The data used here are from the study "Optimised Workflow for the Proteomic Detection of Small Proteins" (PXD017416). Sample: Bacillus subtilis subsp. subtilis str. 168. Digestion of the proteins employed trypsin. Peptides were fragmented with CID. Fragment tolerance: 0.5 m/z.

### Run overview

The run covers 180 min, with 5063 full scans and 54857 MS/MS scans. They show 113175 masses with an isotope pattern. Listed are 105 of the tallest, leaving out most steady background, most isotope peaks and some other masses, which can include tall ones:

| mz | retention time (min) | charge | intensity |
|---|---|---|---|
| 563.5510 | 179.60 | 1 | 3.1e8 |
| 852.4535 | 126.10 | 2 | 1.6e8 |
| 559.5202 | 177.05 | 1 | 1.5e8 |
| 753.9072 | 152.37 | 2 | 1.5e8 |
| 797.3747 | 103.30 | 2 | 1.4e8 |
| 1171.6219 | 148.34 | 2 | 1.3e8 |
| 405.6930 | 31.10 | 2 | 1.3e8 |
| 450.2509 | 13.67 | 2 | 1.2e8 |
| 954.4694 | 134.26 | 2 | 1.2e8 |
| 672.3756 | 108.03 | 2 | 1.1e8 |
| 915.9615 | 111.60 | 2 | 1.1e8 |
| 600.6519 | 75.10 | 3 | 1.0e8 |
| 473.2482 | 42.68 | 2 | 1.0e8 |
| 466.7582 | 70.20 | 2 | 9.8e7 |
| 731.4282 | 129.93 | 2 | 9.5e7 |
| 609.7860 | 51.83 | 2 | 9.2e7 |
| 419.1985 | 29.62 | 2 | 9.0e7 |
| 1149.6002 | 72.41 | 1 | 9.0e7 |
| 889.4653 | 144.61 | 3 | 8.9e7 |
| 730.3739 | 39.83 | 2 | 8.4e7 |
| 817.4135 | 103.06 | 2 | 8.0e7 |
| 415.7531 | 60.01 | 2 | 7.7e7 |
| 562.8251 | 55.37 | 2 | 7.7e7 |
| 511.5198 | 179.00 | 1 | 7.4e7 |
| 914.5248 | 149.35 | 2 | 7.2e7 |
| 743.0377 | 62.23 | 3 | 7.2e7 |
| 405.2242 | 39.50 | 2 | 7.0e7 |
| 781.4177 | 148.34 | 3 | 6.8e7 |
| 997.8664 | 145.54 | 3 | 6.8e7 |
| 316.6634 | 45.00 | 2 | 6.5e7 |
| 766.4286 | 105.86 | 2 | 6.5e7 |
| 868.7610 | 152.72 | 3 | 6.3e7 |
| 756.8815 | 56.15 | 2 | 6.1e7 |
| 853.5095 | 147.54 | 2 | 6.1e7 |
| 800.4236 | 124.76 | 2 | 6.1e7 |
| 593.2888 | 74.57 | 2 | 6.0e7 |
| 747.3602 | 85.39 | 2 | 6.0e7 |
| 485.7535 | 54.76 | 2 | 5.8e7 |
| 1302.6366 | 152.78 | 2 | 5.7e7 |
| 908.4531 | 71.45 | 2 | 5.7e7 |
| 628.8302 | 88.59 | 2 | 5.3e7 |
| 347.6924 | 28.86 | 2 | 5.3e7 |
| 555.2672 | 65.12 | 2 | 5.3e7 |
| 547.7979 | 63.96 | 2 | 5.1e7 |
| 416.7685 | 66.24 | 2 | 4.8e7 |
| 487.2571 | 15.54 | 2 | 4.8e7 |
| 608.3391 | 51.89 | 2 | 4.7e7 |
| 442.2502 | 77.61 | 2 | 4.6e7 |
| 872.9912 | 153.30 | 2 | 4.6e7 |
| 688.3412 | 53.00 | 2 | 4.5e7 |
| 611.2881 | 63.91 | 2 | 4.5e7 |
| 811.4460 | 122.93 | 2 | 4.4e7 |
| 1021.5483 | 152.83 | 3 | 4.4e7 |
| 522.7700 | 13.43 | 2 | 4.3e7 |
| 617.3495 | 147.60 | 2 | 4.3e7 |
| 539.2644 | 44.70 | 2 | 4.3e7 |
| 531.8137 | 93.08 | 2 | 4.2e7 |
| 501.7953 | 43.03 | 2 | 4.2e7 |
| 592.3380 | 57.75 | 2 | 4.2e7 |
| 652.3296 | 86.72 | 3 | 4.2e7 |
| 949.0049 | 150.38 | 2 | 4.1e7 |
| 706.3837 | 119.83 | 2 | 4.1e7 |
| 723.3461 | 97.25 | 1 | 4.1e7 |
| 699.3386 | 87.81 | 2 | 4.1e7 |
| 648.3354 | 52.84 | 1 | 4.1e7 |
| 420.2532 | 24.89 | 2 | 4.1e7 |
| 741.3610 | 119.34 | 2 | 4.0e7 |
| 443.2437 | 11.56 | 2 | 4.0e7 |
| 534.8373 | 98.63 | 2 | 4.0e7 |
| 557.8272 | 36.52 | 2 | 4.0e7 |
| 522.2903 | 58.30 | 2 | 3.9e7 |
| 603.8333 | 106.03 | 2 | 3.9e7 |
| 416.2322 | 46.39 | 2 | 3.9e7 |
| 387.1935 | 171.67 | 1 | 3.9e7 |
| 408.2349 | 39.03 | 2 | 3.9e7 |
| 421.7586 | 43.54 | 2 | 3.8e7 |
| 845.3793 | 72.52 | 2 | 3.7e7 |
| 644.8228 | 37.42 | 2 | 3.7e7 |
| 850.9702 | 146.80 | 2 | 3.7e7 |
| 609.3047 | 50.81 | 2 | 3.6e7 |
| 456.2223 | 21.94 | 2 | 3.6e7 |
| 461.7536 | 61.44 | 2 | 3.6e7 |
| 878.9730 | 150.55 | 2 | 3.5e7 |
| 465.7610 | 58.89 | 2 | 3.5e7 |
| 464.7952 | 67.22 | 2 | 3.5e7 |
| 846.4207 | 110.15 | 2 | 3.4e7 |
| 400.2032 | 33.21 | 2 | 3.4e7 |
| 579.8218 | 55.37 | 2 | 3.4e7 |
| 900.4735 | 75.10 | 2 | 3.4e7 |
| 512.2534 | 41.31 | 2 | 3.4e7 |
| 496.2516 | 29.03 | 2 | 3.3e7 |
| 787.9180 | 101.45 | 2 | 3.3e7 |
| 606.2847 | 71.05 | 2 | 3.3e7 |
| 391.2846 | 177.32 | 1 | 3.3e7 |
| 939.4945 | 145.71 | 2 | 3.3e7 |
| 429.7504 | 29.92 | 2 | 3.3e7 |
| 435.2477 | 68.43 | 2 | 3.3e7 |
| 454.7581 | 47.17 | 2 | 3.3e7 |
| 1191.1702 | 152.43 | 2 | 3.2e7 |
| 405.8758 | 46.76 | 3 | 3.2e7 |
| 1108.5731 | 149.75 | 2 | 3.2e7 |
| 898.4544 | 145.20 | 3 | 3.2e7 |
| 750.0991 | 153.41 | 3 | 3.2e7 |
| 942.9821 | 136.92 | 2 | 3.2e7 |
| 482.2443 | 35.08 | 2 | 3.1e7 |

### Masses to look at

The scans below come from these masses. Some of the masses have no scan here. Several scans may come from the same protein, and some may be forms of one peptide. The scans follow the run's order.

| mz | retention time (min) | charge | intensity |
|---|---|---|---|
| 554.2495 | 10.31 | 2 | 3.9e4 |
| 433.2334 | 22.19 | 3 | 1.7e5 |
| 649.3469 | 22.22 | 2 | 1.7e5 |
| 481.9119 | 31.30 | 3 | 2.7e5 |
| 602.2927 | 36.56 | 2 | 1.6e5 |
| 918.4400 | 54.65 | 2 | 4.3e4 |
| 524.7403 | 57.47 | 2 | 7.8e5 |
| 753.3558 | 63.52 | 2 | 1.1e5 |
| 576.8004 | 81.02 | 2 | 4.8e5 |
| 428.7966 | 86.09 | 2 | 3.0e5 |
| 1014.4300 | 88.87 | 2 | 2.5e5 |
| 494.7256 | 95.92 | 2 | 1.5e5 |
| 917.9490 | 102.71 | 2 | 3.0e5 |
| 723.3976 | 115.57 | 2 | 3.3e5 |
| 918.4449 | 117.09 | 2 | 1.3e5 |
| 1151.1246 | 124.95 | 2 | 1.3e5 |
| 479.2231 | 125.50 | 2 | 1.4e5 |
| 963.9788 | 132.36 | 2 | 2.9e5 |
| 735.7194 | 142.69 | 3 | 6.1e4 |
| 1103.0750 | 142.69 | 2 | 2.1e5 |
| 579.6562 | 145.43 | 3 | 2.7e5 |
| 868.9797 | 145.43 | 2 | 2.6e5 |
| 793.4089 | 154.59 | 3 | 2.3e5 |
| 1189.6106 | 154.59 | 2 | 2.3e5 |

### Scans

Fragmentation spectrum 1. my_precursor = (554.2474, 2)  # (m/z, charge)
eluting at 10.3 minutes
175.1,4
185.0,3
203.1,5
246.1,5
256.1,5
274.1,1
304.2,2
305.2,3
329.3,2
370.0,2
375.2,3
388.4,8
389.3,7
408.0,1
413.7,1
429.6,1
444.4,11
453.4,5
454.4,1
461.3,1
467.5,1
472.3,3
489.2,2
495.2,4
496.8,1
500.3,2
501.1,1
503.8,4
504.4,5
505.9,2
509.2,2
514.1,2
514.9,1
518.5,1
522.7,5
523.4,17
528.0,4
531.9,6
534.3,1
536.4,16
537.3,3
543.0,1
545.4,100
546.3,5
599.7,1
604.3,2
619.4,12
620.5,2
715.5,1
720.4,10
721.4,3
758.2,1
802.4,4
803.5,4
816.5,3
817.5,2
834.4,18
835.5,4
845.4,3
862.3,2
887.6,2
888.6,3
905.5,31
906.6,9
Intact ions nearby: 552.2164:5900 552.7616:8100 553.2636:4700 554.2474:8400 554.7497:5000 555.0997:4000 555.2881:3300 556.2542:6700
Peak annotations: 375.2 (y(3)), 504.4 (y(4)), 619.4 (y(5)), 720.4 (y(6)), 834.4 (y(7)), 905.5 (y(8)), 453.4 (y(8)^2), 503.8 (y(9)^2), 203.1 (b(2)), 388.4 (b(4)), 489.2 (b(5)), 862.3 (b(8)), 816.5 (y(7)-H2O), 444.4 (y(8)-H2O^2), 185.0 (b(2)-H2O), 256.1 (b(3)-H2O), 472.3 (b(5)-NH3), 845.4 (b(8)-NH3), 545.4 (parent-H2O^2), 620.5 (y(5)+i), 721.4 (y(6)+i), 817.5 (y(7)-H2O+i), 835.5 (y(7)+i), 906.6 (y(8)+i)
Match: TTANTDEEAR
Assignment confidence: 99%
Next best: none

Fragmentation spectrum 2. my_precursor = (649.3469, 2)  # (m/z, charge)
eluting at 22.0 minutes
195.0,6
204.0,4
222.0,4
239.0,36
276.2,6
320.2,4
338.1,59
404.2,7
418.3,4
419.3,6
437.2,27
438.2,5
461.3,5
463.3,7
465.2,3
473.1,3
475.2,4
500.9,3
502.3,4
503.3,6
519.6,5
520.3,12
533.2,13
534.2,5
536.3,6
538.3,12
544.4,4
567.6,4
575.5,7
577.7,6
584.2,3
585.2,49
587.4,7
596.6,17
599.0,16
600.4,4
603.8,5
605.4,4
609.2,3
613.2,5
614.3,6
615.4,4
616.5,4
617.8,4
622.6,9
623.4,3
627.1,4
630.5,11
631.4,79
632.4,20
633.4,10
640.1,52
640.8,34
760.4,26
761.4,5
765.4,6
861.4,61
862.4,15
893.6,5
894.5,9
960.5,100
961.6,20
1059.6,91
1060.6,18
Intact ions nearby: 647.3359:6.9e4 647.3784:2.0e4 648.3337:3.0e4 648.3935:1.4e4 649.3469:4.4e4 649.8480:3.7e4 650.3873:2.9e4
Peak annotations: 276.2 (y(2)), 404.2 (y(3)), 533.2 (y(4)), 760.4 (y(6)), 861.4 (y(7)), 960.5 (y(8)), 1059.6 (y(9)), 599.0 (y(10)^2), 239.0 (b(2)), 338.1 (b(3)), 437.2 (b(4)), 538.3 (b(5)), 765.4 (b(7)), 894.5 (b(8)), 320.2 (b(3)-H2O), 419.3 (b(4)-H2O), 520.3 (b(5)-H2O), 640.1 (parent-H2O^2), 438.2 (b(4)+i), 534.2 (y(4)+i), 761.4 (y(6)+i), 862.4 (y(7)+i), 961.6 (y(8)+i), 1060.6 (y(9)+i)
Match: THVVTLNEQTR
Assignment confidence: 99%
Next best: none

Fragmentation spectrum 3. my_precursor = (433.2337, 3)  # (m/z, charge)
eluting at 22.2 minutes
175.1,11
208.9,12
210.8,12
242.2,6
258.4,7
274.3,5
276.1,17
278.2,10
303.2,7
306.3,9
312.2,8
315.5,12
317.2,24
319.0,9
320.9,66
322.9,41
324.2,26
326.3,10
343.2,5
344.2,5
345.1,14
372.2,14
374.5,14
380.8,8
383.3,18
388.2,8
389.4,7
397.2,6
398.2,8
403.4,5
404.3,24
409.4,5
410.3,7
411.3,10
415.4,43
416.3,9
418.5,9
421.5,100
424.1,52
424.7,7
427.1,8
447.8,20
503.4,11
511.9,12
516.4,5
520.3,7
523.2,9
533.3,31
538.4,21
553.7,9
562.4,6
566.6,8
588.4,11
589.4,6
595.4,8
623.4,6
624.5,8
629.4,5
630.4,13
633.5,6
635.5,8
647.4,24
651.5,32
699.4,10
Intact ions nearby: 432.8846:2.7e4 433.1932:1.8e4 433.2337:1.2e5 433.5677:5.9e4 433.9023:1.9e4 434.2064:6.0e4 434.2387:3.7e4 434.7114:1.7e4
Same neutral mass as scan 2, at another charge and at about the same time. Shared peaks include scan 2's b(5), y(2), y(3) and y(4).
Peak annotations: 175.1 (y(1)), 276.1 (y(2)), 404.3 (y(3)), 533.3 (y(4)), 647.4 (y(5)), 324.2 (y(5)^2), 380.8 (y(6)^2), 538.4 (b(5)), 651.5 (b(6)), 326.3 (b(6)^2), 383.3 (b(7)^2), 447.8 (b(8)^2), 511.9 (b(9)^2), 562.4 (b(10)^2), 630.4 (y(5)-NH3), 520.3 (b(5)-H2O), 317.2 (b(6)-H2O^2)
Match: THVVTLNEQTR
Assignment confidence: 99%
Next best: none

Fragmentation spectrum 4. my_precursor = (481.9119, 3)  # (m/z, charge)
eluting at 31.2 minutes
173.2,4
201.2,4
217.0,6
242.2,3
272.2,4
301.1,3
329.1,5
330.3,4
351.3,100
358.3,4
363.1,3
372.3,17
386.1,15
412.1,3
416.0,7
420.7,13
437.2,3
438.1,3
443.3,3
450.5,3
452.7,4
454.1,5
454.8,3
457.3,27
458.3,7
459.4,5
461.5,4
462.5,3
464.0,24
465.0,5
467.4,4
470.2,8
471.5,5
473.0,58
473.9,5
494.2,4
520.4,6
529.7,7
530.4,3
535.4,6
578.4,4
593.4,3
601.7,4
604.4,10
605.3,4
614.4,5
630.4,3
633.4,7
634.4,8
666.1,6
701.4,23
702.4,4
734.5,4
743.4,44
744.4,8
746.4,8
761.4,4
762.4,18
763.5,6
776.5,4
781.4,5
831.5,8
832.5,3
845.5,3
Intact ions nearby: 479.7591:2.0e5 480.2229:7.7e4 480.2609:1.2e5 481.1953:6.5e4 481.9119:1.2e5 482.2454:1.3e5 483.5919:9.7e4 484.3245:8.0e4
Peak annotations: 272.2 (y(2)), 386.1 (y(3)), 457.3 (y(4)), 604.4 (y(5)), 701.4 (y(6)), 351.3 (y(6)^2), 242.2 (b(2)), 614.4 (b(5)), 743.4 (b(6)), 372.3 (b(6)^2), 420.7 (b(7)^2), 494.2 (b(8)^2), 458.3 (y(4)+i), 605.3 (y(5)+i), 702.4 (y(6)+i), 744.4 (b(6)+i)
Match: IKNEEEPFANPR
Assignment confidence: 99%
Next best: none

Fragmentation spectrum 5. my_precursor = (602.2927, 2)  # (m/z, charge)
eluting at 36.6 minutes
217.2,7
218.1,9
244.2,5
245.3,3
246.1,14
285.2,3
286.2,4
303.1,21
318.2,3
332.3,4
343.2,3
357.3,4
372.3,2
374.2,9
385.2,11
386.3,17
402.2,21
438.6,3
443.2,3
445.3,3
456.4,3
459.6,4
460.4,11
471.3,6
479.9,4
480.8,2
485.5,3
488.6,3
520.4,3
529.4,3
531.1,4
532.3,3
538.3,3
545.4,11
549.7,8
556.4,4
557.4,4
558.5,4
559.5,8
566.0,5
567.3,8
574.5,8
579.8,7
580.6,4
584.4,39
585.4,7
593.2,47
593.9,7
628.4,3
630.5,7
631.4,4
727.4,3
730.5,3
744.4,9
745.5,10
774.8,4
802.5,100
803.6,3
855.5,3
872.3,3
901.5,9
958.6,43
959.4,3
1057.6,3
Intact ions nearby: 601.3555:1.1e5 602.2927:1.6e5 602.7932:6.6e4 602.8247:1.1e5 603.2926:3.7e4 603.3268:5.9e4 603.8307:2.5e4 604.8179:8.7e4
Peak annotations: 332.3 (y(3)), 460.4 (y(4)), 559.5 (y(5)), 630.5 (y(6)), 745.5 (y(7)), 802.5 (y(8)), 901.5 (y(9)), 958.6 (y(10)), 545.4 (y(11)^2), 246.1 (b(2)), 303.1 (b(3)), 402.2 (b(4)), 574.5 (b(6)), 744.4 (b(8)), 872.3 (b(9)), 1057.6 (b(11)), 285.2 (b(3)-H2O), 286.2 (b(3)-NH3), 385.2 (b(4)-NH3), 556.4 (b(6)-H2O), 557.4 (b(6)-NH3), 628.4 (b(7)-NH3), 855.5 (b(9)-NH3), 374.2 (a(4)), 218.1 (y(2) or a(2)), 593.2 (parent-H2O^2), 803.6 (y(8)+i), 959.4 (y(10)+i)
Match: NMGVGDAVQNAK
Assignment confidence: 99%
Next best: none

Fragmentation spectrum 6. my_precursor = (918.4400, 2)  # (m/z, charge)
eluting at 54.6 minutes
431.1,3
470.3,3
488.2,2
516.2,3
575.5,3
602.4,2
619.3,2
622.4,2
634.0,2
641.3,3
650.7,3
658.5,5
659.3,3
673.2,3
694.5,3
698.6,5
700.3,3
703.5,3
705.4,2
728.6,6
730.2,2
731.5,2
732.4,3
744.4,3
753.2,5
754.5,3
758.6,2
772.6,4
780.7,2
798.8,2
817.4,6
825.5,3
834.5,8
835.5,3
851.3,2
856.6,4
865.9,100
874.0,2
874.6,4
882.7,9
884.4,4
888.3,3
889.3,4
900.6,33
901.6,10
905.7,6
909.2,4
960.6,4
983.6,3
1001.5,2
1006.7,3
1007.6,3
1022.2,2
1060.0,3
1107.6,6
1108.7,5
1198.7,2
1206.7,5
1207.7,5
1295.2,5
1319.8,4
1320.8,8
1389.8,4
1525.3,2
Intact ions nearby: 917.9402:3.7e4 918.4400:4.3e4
Peak annotations: 619.3 (y(5)), 1320.8 (y(12)), 516.2 (b(5)), 728.6 (b(7)), 1001.5 (b(10)), 602.4 (y(5)-NH3), 703.5 (y(6)-NH3), 817.4 (y(7)-H2O), 983.6 (b(10)-H2O)
Match: GMDIVIVTTAN[Deamidated]TDEEAR
Assignment confidence: 40%
Next best: GMDIVIVTTANTDEEAR picked at isotope +1, 30%
The 1 Da shift has two readings: isotope or deamidation.

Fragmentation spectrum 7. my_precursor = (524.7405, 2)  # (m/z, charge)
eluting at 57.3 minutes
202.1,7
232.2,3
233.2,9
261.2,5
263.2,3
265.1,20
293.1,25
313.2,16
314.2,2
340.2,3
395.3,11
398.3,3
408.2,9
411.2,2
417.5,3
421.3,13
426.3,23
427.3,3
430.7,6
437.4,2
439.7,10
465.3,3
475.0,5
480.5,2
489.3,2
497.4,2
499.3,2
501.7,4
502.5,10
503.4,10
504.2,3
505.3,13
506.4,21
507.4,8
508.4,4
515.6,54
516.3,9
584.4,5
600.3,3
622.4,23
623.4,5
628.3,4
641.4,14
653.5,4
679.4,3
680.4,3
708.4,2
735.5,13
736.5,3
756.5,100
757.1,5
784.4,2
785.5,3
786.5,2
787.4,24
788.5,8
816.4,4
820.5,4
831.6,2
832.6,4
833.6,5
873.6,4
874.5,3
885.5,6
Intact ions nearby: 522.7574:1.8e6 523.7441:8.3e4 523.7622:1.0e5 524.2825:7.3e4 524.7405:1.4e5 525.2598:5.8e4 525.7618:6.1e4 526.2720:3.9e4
Peak annotations: 421.3 (y(3)), 584.4 (y(4)), 641.4 (y(5)), 756.5 (y(6)), 885.5 (y(7)), 293.1 (b(2)), 408.2 (b(3)), 465.3 (b(4)), 628.3 (b(5)), 265.1 (a(2)), 600.3 (a(5)), 515.6 (parent-H2O^2)
Match: YEDGYFVR
Assignment confidence: 99%
Next best: none

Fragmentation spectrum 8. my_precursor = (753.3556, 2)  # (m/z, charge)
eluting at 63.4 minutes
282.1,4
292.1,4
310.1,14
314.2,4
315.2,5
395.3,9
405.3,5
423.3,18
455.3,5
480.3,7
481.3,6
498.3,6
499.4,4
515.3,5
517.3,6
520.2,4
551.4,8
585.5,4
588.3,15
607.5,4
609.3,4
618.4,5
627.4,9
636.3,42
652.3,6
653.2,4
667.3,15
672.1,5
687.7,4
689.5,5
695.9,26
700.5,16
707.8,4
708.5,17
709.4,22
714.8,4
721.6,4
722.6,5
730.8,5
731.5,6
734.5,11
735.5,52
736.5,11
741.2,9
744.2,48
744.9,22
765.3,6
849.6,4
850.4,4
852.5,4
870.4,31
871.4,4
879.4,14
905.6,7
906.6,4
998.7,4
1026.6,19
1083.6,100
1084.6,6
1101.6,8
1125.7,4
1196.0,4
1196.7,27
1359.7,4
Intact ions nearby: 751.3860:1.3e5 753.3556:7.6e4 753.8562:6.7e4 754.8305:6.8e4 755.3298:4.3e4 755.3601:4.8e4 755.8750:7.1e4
Peak annotations: 636.3 (y(6)), 765.3 (y(7)), 879.4 (y(8)), 1026.6 (y(9)), 1083.6 (y(10)), 1196.7 (y(11)), 667.3 (y(12)^2), 695.9 (y(13)^2), 310.1 (b(3)), 423.3 (b(4)), 480.3 (b(5)), 627.4 (b(6)), 741.2 (b(7)), 870.4 (b(8)), 1125.7 (b(11)), 1359.7 (b(13)), 618.4 (y(6)-H2O), 292.1 (b(3)-H2O), 405.3 (b(4)-H2O), 609.3 (b(6)-H2O), 852.5 (b(8)-H2O), 282.1 (a(3)), 395.3 (a(4)), 744.2 (parent-H2O^2), 871.4 (b(8)+i), 1084.6 (y(10)+i)
Match: N[Deamidated]GHIGFNEPGTSFK
Assignment confidence: 99%
Next best: none

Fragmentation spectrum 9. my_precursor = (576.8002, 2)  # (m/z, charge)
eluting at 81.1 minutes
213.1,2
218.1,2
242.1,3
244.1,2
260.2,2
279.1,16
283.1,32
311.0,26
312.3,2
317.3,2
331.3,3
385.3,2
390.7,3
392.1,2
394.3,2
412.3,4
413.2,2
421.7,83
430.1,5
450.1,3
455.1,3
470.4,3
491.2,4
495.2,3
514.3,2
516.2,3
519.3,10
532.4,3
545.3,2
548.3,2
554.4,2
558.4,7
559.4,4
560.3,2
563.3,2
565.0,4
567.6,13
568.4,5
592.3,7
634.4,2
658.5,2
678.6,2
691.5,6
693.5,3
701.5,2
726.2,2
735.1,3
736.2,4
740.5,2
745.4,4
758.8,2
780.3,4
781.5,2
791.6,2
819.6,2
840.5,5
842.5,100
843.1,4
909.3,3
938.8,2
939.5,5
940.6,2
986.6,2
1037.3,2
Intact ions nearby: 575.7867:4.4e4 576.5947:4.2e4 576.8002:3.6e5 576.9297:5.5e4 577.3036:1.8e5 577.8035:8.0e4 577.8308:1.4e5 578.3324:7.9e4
Peak annotations: 244.1 (y(2)), 430.1 (y(4)), 545.3 (y(5)), 745.4 (y(7)), 842.5 (y(8)), 421.7 (y(8)^2), 311.0 (b(2)), 495.2 (b(4)), 909.3 (b(8)), 412.3 (y(4)-H2O), 283.1 (a(2)), 567.6 (parent-H2O^2)
Match: YFPSIDSVPK
Assignment confidence: 99%
Next best: none

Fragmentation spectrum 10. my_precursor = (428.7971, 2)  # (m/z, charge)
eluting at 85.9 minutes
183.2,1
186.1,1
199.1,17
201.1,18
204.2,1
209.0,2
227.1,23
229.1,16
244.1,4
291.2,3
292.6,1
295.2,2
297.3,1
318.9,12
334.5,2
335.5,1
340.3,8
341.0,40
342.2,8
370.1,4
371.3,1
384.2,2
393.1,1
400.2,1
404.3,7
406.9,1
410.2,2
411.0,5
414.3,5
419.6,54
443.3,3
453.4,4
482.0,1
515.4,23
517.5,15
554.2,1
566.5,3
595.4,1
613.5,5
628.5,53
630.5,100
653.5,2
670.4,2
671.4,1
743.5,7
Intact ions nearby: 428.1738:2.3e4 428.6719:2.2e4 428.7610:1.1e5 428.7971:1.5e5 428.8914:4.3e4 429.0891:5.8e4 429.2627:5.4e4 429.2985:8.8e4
Peak annotations: 291.2 (y(3)), 404.3 (y(4)), 517.5 (y(5)), 630.5 (y(6)), 743.5 (y(7)), 227.1 (b(2)), 340.3 (b(3)), 453.4 (b(4)), 566.5 (b(5)), 653.5 (b(6)), 613.5 (y(6)-NH3), 199.1 (a(2)), 419.6 (parent-H2O^2)
Match: ILLLISGK
Assignment confidence: 99%
Next best: none

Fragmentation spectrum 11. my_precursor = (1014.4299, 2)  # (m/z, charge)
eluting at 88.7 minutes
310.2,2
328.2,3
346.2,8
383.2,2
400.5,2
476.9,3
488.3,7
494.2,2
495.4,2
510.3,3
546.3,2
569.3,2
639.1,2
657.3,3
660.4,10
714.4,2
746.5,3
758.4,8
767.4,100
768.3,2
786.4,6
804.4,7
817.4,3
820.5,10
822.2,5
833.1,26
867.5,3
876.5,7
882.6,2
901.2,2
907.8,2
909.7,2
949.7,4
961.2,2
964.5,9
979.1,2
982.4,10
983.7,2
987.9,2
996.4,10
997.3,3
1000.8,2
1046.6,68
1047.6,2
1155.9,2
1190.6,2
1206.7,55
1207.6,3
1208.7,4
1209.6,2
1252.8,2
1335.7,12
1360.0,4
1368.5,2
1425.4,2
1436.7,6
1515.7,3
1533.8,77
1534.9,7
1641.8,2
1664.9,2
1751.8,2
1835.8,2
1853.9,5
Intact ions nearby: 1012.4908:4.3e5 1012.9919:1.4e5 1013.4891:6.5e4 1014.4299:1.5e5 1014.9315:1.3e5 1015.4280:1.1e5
Peak annotations: 660.4 (y(6)), 820.5 (y(7)), 949.7 (y(8)), 1046.6 (y(9)), 1206.7 (y(10)), 1335.7 (y(11)), 1436.7 (y(12)), 1533.8 (y(13)), 767.4 (y(13)^2), 833.1 (y(14)^2), 876.5 (y(15)^2), 495.4 (b(4)), 982.4 (b(8)), 1208.7 (b(10)), 1368.5 (b(11)), 1641.8 (b(14)), 1853.9 (b(16)), 1515.7 (y(13)-H2O), 758.4 (y(13)-H2O^2), 867.5 (y(15)-H2O^2), 346.2 (b(3)-H2O), 804.4 (b(7)-H2O), 964.5 (b(8)-H2O), 1047.6 (y(9)+i), 1207.6 (y(10)+i), 1209.6 (b(10)+i), 1534.9 (y(13)+i)
Match: EFSMPTEC[Carbamidomethyl]PEC[Carbamidomethyl]GSELVR
Assignment confidence: 99%
Next best: none

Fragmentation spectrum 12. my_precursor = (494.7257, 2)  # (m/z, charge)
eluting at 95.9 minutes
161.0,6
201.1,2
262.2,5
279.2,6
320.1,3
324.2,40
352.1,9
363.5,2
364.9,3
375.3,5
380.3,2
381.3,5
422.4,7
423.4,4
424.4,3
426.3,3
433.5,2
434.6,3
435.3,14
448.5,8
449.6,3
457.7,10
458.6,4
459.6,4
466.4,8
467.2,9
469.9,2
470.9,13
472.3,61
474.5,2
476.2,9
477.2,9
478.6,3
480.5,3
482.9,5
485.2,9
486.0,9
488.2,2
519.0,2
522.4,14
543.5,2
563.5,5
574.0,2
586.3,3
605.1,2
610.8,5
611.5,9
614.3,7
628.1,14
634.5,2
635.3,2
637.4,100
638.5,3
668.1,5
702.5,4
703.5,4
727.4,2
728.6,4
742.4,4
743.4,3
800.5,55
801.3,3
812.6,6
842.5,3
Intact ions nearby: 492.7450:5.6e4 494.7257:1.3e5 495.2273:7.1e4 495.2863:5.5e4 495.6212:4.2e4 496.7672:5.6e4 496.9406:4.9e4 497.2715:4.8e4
Peak annotations: 262.2 (y(2)), 375.3 (y(3)), 522.4 (y(4)), 637.4 (y(5)), 800.5 (y(6)), 352.1 (b(2)), 467.2 (b(3)), 614.3 (b(4)), 727.4 (b(5)), 842.5 (b(6)), 324.2 (a(2)), 586.3 (a(4)), 638.5 (y(5)+i), 801.3 (y(6)+i)
Match: [Carbamidomethyl]-MYDFLDK
Assignment confidence: 80%
Next best: M[Carbamidomethyl]YDFLDK, 5%
Localization is not certain.

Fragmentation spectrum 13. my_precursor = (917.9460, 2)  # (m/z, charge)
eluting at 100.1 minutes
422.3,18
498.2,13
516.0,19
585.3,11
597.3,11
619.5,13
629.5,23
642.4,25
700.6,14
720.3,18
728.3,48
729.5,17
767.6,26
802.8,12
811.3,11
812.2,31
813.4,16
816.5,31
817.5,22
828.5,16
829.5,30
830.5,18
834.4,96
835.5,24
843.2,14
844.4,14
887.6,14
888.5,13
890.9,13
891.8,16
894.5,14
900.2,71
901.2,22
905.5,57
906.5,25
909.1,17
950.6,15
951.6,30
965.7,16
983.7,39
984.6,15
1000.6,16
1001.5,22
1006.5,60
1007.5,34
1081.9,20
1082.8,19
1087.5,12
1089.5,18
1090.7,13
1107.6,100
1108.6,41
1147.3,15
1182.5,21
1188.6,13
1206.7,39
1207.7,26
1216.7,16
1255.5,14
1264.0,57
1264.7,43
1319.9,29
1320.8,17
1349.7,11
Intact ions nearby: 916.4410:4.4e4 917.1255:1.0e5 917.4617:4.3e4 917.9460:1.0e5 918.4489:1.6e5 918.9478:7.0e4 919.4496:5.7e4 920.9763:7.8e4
Against scan 1, the neutral mass is about 727.40 Da heavier. Recurring here: scan 1's y(5), y(6), y(7) and y(8). Shifted by that mass: scan 1's b(5) to 1216.7 (b(12) here).
Peak annotations: 619.5 (y(5)), 720.3 (y(6)), 834.4 (y(7)), 905.5 (y(8)), 1006.5 (y(9)), 1107.6 (y(10)), 1206.7 (y(11)), 1319.9 (y(12)), 629.5 (b(6)), 728.3 (b(7)), 829.5 (b(8)), 1001.5 (b(10)), 1216.7 (b(12)), 1089.5 (y(10)-H2O), 1188.6 (y(11)-H2O), 983.7 (b(10)-H2O), 909.1 (parent-H2O^2), 729.5 (b(7)+i), 830.5 (b(8)+i), 835.5 (y(7)+i), 906.5 (y(8)+i), 984.6 (b(10)-H2O+i), 1007.5 (y(9)+i), 1090.7 (y(10)-H2O+i), 1108.6 (y(10)+i), 1207.7 (y(11)+i), 1320.8 (y(12)+i)
Match: GMDIVIVTTANTDEEAR
Assignment confidence: 99%
Next best: none

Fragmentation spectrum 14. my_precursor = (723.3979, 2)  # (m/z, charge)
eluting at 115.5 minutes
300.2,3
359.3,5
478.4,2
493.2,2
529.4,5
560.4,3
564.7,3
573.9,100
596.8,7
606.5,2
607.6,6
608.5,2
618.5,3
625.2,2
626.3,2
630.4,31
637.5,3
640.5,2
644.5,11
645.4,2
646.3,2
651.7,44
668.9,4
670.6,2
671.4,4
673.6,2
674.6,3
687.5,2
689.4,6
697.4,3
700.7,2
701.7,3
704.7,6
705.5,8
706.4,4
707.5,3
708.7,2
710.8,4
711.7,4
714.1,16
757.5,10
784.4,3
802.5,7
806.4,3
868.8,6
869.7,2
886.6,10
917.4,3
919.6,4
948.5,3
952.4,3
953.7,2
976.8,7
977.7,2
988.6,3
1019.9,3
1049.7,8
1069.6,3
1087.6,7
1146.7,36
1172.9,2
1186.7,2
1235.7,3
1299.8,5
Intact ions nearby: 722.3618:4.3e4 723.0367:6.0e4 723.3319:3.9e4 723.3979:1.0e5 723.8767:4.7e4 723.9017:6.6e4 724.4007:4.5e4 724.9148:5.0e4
Peak annotations: 359.3 (y(3)), 529.4 (y(5)), 644.5 (y(6)), 757.5 (y(7)), 886.6 (y(8)), 1049.7 (y(9)), 1146.7 (y(10)), 573.9 (y(10)^2), 630.4 (y(11)^2), 300.2 (b(3)), 560.4 (b(5)), 689.4 (b(6)), 802.5 (b(7)), 917.4 (b(8)), 1087.6 (b(10)), 1186.7 (b(11)), 1299.8 (b(12)), 671.4 (b(6)-H2O), 784.4 (b(7)-H2O), 1069.6 (b(10)-H2O), 714.1 (parent-H2O^2), 645.4 (y(6)+i)
Match: ADLPYEIDGIVIK
Assignment confidence: 99%
Next best: none

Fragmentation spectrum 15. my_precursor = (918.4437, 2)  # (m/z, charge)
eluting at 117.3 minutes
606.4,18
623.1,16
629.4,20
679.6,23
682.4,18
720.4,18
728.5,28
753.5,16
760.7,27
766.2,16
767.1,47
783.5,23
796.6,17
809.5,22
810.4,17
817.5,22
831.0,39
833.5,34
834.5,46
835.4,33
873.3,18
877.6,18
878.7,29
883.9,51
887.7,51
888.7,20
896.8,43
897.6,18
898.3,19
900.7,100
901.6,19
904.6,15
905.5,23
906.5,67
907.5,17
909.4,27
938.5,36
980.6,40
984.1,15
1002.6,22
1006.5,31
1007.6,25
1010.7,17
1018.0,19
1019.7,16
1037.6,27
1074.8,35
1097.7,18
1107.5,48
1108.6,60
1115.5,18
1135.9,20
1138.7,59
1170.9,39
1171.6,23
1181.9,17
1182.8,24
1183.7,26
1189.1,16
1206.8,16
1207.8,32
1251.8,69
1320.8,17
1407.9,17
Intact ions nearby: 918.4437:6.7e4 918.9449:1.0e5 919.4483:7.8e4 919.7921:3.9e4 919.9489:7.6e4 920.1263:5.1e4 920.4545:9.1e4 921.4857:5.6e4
Peak annotations: 720.4 (y(6)), 834.5 (y(7)), 905.5 (y(8)), 1006.5 (y(9)), 1107.5 (y(10)), 1206.8 (y(11)), 629.4 (b(6)), 728.5 (b(7)), 1115.5 (b(11)), 1097.7 (b(11)-H2O), 1007.6 (y(9)+i)
Match: GMDIVIVTTANTDEEAR picked at isotope +1
Assignment confidence: 70%
Next best: GMDIVIVTTAN[Deamidated]TDEEAR, 10%
The 1 Da shift has two readings: isotope or deamidation.

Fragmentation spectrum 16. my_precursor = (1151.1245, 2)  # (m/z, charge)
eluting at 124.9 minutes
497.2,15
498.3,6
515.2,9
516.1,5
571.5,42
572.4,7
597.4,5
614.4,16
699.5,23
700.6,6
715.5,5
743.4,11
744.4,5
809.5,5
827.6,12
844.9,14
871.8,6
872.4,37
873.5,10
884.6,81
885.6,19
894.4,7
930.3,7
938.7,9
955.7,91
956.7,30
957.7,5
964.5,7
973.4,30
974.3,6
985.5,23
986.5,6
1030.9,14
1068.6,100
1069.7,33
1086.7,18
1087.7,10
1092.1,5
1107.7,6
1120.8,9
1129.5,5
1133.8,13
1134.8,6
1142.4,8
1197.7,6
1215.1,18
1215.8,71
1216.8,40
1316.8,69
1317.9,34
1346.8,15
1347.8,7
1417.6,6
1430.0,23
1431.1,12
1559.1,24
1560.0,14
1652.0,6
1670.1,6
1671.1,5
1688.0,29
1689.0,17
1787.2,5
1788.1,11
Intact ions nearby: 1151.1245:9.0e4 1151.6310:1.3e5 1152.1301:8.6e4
Peak annotations: 571.5 (y(5)), 699.5 (y(6)), 827.6 (y(7)), 884.6 (y(8)), 955.7 (y(9)), 1068.6 (y(10)), 1215.8 (y(11)), 1316.8 (y(12)), 1430.0 (y(13)), 1559.1 (y(14)), 1688.0 (y(15)), 1787.2 (y(16)), 973.4 (y(18)^2), 1030.9 (y(19)^2), 515.2 (b(5)), 614.4 (b(6)), 743.4 (b(7)), 872.4 (b(8)), 985.5 (b(9)), 1086.7 (b(10)), 1346.8 (b(12)), 938.7 (y(9)-NH3), 1197.7 (y(11)-H2O), 1670.1 (y(15)-H2O), 497.2 (b(5)-H2O), 597.4 (b(6)-NH3), 1142.4 (parent-H2O^2), 572.4 (y(5)+i), 700.6 (y(6)+i), 744.4 (b(7)+i), 873.5 (b(8)+i), 885.6 (y(8)+i), 956.7 (y(9)+i), 986.5 (b(9)+i), 1069.7 (y(10)+i), 1087.7 (b(10)+i), 1216.8 (y(11)+i), 1317.9 (y(12)+i), 1347.8 (b(12)+i), 1431.1 (y(13)+i), 1560.0 (y(14)+i), 1671.1 (y(15)-H2O+i), 1689.0 (y(15)+i)
Match: [Carbamidomethyl]-AIDSAVEELTFIAGQKPVVTR
Assignment confidence: 70%
Next best: none

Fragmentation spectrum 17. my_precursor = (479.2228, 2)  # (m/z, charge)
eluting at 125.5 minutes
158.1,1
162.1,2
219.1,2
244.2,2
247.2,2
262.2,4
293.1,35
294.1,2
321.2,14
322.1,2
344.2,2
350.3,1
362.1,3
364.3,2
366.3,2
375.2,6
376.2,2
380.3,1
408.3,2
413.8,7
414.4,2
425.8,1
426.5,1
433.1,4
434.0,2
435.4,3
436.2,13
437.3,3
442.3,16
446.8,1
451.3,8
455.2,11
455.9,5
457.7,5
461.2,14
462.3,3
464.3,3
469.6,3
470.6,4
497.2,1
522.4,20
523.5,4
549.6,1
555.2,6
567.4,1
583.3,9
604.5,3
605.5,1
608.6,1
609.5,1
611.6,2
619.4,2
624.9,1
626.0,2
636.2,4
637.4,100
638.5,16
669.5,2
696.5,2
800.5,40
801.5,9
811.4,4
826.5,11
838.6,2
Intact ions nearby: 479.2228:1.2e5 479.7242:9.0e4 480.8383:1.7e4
Peak annotations: 262.2 (y(2)), 375.2 (y(3)), 522.4 (y(4)), 637.4 (y(5)), 800.5 (y(6)), 321.2 (b(2)), 436.2 (b(3)), 583.3 (b(4)), 696.5 (b(5)), 811.4 (b(6)), 293.1 (a(2)), 376.2 (y(3)+i), 437.3 (b(3)+i), 523.5 (y(4)+i), 638.5 (y(5)+i), 801.5 (y(6)+i)
Match: [Delta:H(2)C(2)]-MYDFLDK
Assignment confidence: 80%
Next best: none

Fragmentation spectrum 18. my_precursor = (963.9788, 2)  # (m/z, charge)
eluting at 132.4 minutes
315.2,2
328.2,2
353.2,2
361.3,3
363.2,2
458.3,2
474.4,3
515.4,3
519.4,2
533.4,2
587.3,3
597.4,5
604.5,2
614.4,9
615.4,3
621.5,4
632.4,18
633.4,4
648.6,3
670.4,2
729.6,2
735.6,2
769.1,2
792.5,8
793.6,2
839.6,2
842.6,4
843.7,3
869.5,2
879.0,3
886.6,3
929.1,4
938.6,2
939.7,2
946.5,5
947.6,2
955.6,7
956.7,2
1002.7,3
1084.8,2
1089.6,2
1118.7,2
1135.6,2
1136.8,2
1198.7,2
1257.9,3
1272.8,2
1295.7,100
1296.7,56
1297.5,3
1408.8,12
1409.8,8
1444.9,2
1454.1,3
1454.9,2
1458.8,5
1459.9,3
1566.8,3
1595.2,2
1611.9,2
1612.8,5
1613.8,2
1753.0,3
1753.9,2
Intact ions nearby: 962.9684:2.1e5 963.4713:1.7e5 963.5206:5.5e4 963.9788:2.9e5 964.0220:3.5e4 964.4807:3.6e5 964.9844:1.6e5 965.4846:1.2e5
Peak annotations: 361.3 (y(2)), 474.4 (y(3)), 621.5 (y(4)), 735.6 (y(5)), 792.5 (y(6)), 1295.7 (y(10)), 648.6 (y(10)^2), 1408.8 (y(11)), 769.1 (y(12)^2), 842.6 (y(13)^2), 519.4 (b(5)), 632.4 (b(6)), 1135.6 (b(10)), 1566.8 (b(14)), 614.4 (b(6)-H2O), 1118.7 (b(10)-NH3), 633.4 (b(6)+i), 793.6 (y(6)+i), 1296.7 (y(10)+i), 1409.8 (y(11)+i)
Match: GVSFQIPNEYGNFLWR
Assignment confidence: 99%
Next best: none

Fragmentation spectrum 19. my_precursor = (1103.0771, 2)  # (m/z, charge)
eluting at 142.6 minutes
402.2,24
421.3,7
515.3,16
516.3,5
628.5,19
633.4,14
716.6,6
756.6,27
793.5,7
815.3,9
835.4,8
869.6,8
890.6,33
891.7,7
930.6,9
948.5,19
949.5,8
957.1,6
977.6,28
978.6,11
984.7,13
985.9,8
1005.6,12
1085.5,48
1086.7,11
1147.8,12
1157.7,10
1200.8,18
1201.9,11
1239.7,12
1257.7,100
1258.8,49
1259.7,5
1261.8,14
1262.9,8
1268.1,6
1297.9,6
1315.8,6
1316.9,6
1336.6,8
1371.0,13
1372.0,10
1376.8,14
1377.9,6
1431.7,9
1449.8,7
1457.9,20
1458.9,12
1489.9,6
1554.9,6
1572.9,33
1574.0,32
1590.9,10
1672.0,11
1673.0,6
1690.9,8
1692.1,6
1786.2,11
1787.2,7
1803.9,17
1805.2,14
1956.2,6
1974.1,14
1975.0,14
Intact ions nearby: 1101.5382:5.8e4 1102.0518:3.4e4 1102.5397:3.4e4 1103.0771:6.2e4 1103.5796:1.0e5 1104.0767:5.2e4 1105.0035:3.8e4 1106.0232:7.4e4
Peak annotations: 402.2 (y(4)), 515.3 (y(5)), 628.5 (y(6)), 756.6 (y(7)), 869.6 (y(8)), 984.7 (y(9)), 1085.5 (y(10)), 1200.8 (y(11)), 1257.7 (y(12)), 1371.0 (y(13)), 1457.9 (y(14)), 1572.9 (y(15)), 1672.0 (y(16)), 957.1 (y(18)^2), 421.3 (b(3)), 633.4 (b(5)), 835.4 (b(7)), 948.5 (b(8)), 1005.6 (b(9)), 1336.6 (b(12)), 1449.8 (b(13)), 1690.9 (b(15)), 1803.9 (b(16)), 1974.1 (b(18)), 1239.7 (y(12)-H2O), 1554.9 (y(15)-H2O), 930.6 (b(8)-H2O), 1431.7 (b(13)-H2O), 977.6 (a(9)), 949.5 (b(8)+i), 985.9 (y(9)+i), 1086.7 (y(10)+i), 1201.9 (y(11)+i), 1258.8 (y(12)+i), 1372.0 (y(13)+i), 1458.9 (y(14)+i), 1574.0 (y(15)+i), 1692.1 (b(15)+i), 1975.0 (b(18)+i)
Match: YEQLVDSLGDTDIQLLGIGR
Assignment confidence: 99%
Next best: none

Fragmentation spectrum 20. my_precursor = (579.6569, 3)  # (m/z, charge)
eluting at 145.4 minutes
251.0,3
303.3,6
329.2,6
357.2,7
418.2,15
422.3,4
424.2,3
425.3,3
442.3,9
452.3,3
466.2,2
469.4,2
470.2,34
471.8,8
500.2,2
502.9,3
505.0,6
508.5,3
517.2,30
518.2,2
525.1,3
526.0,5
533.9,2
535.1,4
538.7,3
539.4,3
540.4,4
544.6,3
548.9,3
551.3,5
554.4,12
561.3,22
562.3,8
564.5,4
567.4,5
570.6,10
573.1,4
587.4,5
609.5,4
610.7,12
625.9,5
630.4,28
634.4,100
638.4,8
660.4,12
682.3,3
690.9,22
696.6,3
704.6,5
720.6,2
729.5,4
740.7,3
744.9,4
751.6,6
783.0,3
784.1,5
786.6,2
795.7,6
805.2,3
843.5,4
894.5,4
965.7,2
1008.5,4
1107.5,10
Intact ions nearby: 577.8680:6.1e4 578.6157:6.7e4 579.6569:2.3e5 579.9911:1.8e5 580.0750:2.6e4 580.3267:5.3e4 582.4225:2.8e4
Peak annotations: 303.3 (y(2)), 418.2 (y(3)), 517.2 (y(4)), 630.4 (y(5)), 729.5 (y(6)), 843.5 (y(7)), 471.8 (y(8)^2), 634.4 (y(11)^2), 690.9 (y(12)^2), 357.2 (b(4)), 470.2 (b(5)), 567.4 (b(6)), 894.5 (b(9)), 1008.5 (b(10)), 1107.5 (b(11)), 554.4 (b(11)^2), 610.7 (b(12)^2), 660.4 (b(13)^2), 452.3 (b(5)-H2O), 442.3 (a(5)), 518.2 (y(4)+i)
Match: AGDIIPEVVNVLVDQR
Assignment confidence: 99%
Next best: none

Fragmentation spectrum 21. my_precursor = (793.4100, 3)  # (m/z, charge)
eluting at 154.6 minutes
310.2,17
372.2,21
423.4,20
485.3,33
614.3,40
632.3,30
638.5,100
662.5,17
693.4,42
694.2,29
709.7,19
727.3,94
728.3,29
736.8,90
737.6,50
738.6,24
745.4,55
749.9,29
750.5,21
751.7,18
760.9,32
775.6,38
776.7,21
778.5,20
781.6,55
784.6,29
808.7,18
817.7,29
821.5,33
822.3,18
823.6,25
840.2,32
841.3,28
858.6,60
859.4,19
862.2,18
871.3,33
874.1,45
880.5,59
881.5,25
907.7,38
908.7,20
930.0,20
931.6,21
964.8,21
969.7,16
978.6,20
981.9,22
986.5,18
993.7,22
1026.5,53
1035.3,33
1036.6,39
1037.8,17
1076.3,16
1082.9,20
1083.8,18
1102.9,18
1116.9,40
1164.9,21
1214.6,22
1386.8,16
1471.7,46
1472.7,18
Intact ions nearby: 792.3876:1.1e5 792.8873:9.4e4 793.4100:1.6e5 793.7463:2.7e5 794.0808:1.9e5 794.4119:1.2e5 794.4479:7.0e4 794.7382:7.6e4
Peak annotations: 310.2 (y(2)), 423.4 (y(3)), 638.5 (y(5)), 907.7 (y(8)), 1036.6 (y(9)), 1164.9 (y(10)), 760.9 (y(13)^2), 817.7 (y(14)^2), 874.1 (y(15)^2), 632.3 (b(5)), 745.4 (b(6)), 858.6 (b(7)), 1214.6 (b(10)), 1471.7 (b(12)), 736.8 (b(12)^2), 821.5 (b(14)^2), 871.3 (b(15)^2), 978.6 (b(17)^2), 1035.3 (b(18)^2), 1116.9 (b(19)^2), 808.7 (y(14)-H2O^2), 372.2 (b(3)-H2O), 485.3 (b(4)-H2O), 614.3 (b(5)-H2O), 862.2 (b(15)-H2O^2), 969.7 (b(17)-H2O^2), 859.4 (b(7)+i), 908.7 (y(8)+i), 1037.8 (y(9)+i), 1472.7 (b(12)+i)
Match: EEMLELLNELQELGVNTLYK
Assignment confidence: 99%
Next best: none

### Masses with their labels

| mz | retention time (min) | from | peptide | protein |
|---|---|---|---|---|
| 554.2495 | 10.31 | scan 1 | TTANTDEEAR | rplE |
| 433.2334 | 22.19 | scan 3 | THVVTLNEQTR | nagB |
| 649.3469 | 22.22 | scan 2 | THVVTLNEQTR | nagB |
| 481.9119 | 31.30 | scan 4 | IKNEEEPFANPR | ligA |
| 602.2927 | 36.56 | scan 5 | NMGVGDAVQNAK | rplE |
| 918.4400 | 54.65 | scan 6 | GMDIVIVTTAN[Deamidated]TDEEAR (only a guess) | rplE, if the peptide is right |
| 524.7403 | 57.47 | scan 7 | YEDGYFVR | ligA |
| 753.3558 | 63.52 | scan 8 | N[Deamidated]GHIGFNEPGTSFK | nagB |
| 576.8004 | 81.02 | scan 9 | YFPSIDSVPK | nagB |
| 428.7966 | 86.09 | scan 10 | ILLLISGK | nagB |
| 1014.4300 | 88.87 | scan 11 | EFSMPTEC[Carbamidomethyl]PEC[Carbamidomethyl]GSELVR | ligA |
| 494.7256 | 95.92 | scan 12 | [Carbamidomethyl]-MYDFLDK (site uncertain) | rplE |
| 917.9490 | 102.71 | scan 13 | GMDIVIVTTANTDEEAR | rplE |
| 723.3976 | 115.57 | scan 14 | ADLPYEIDGIVIK | ligA |
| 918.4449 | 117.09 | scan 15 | GMDIVIVTTANTDEEAR picked at isotope +1 (uncertain) | rplE, if the peptide is right |
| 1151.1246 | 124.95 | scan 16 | [Carbamidomethyl]-AIDSAVEELTFIAGQKPVVTR (uncertain) | rplE, if the peptide is right |
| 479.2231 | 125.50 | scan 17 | [Delta:H(2)C(2)]-MYDFLDK (uncertain) | rplE, if the peptide is right |
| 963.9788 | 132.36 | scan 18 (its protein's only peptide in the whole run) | GVSFQIPNEYGNFLWR | yncE (rests on one peptide) |
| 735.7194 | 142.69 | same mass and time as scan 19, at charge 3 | YEQLVDSLGDTDIQLLGIGR | nagB |
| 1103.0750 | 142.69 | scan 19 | YEQLVDSLGDTDIQLLGIGR | nagB |
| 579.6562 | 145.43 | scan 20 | AGDIIPEVVNVLVDQR | ligA |
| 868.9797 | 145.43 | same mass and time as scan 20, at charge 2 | AGDIIPEVVNVLVDQR | ligA |
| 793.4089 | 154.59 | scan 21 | EEMLELLNELQELGVNTLYK | ligA |
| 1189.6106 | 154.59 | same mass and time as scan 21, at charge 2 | EEMLELLNELQELGVNTLYK | ligA |

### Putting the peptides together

- Scans 1, 5, 12 and 13: 4 peptides of Large ribosomal subunit protein uL5 (rplE, P12877). These scans cover residues 37-48, 96-102 and 151-167 of its 179 residues. Scans 6, 15, 16 and 17 may belong here too.
- Scans 2, 3, 8, 9, 10 and 19: 5 peptides of Glucosamine-6-phosphate deaminase 1 (nagB, O35000). These scans cover residues 116-149, 152-162, 168-177 and 193-200 of its 242 residues.
- Scans 4, 7, 11, 14, 20 and 21: 6 peptides of DNA ligase (ligA, O31498). These scans cover residues 125-132, 186-197, 274-286, 376-391, 397-413 and 562-581 of its 668 residues.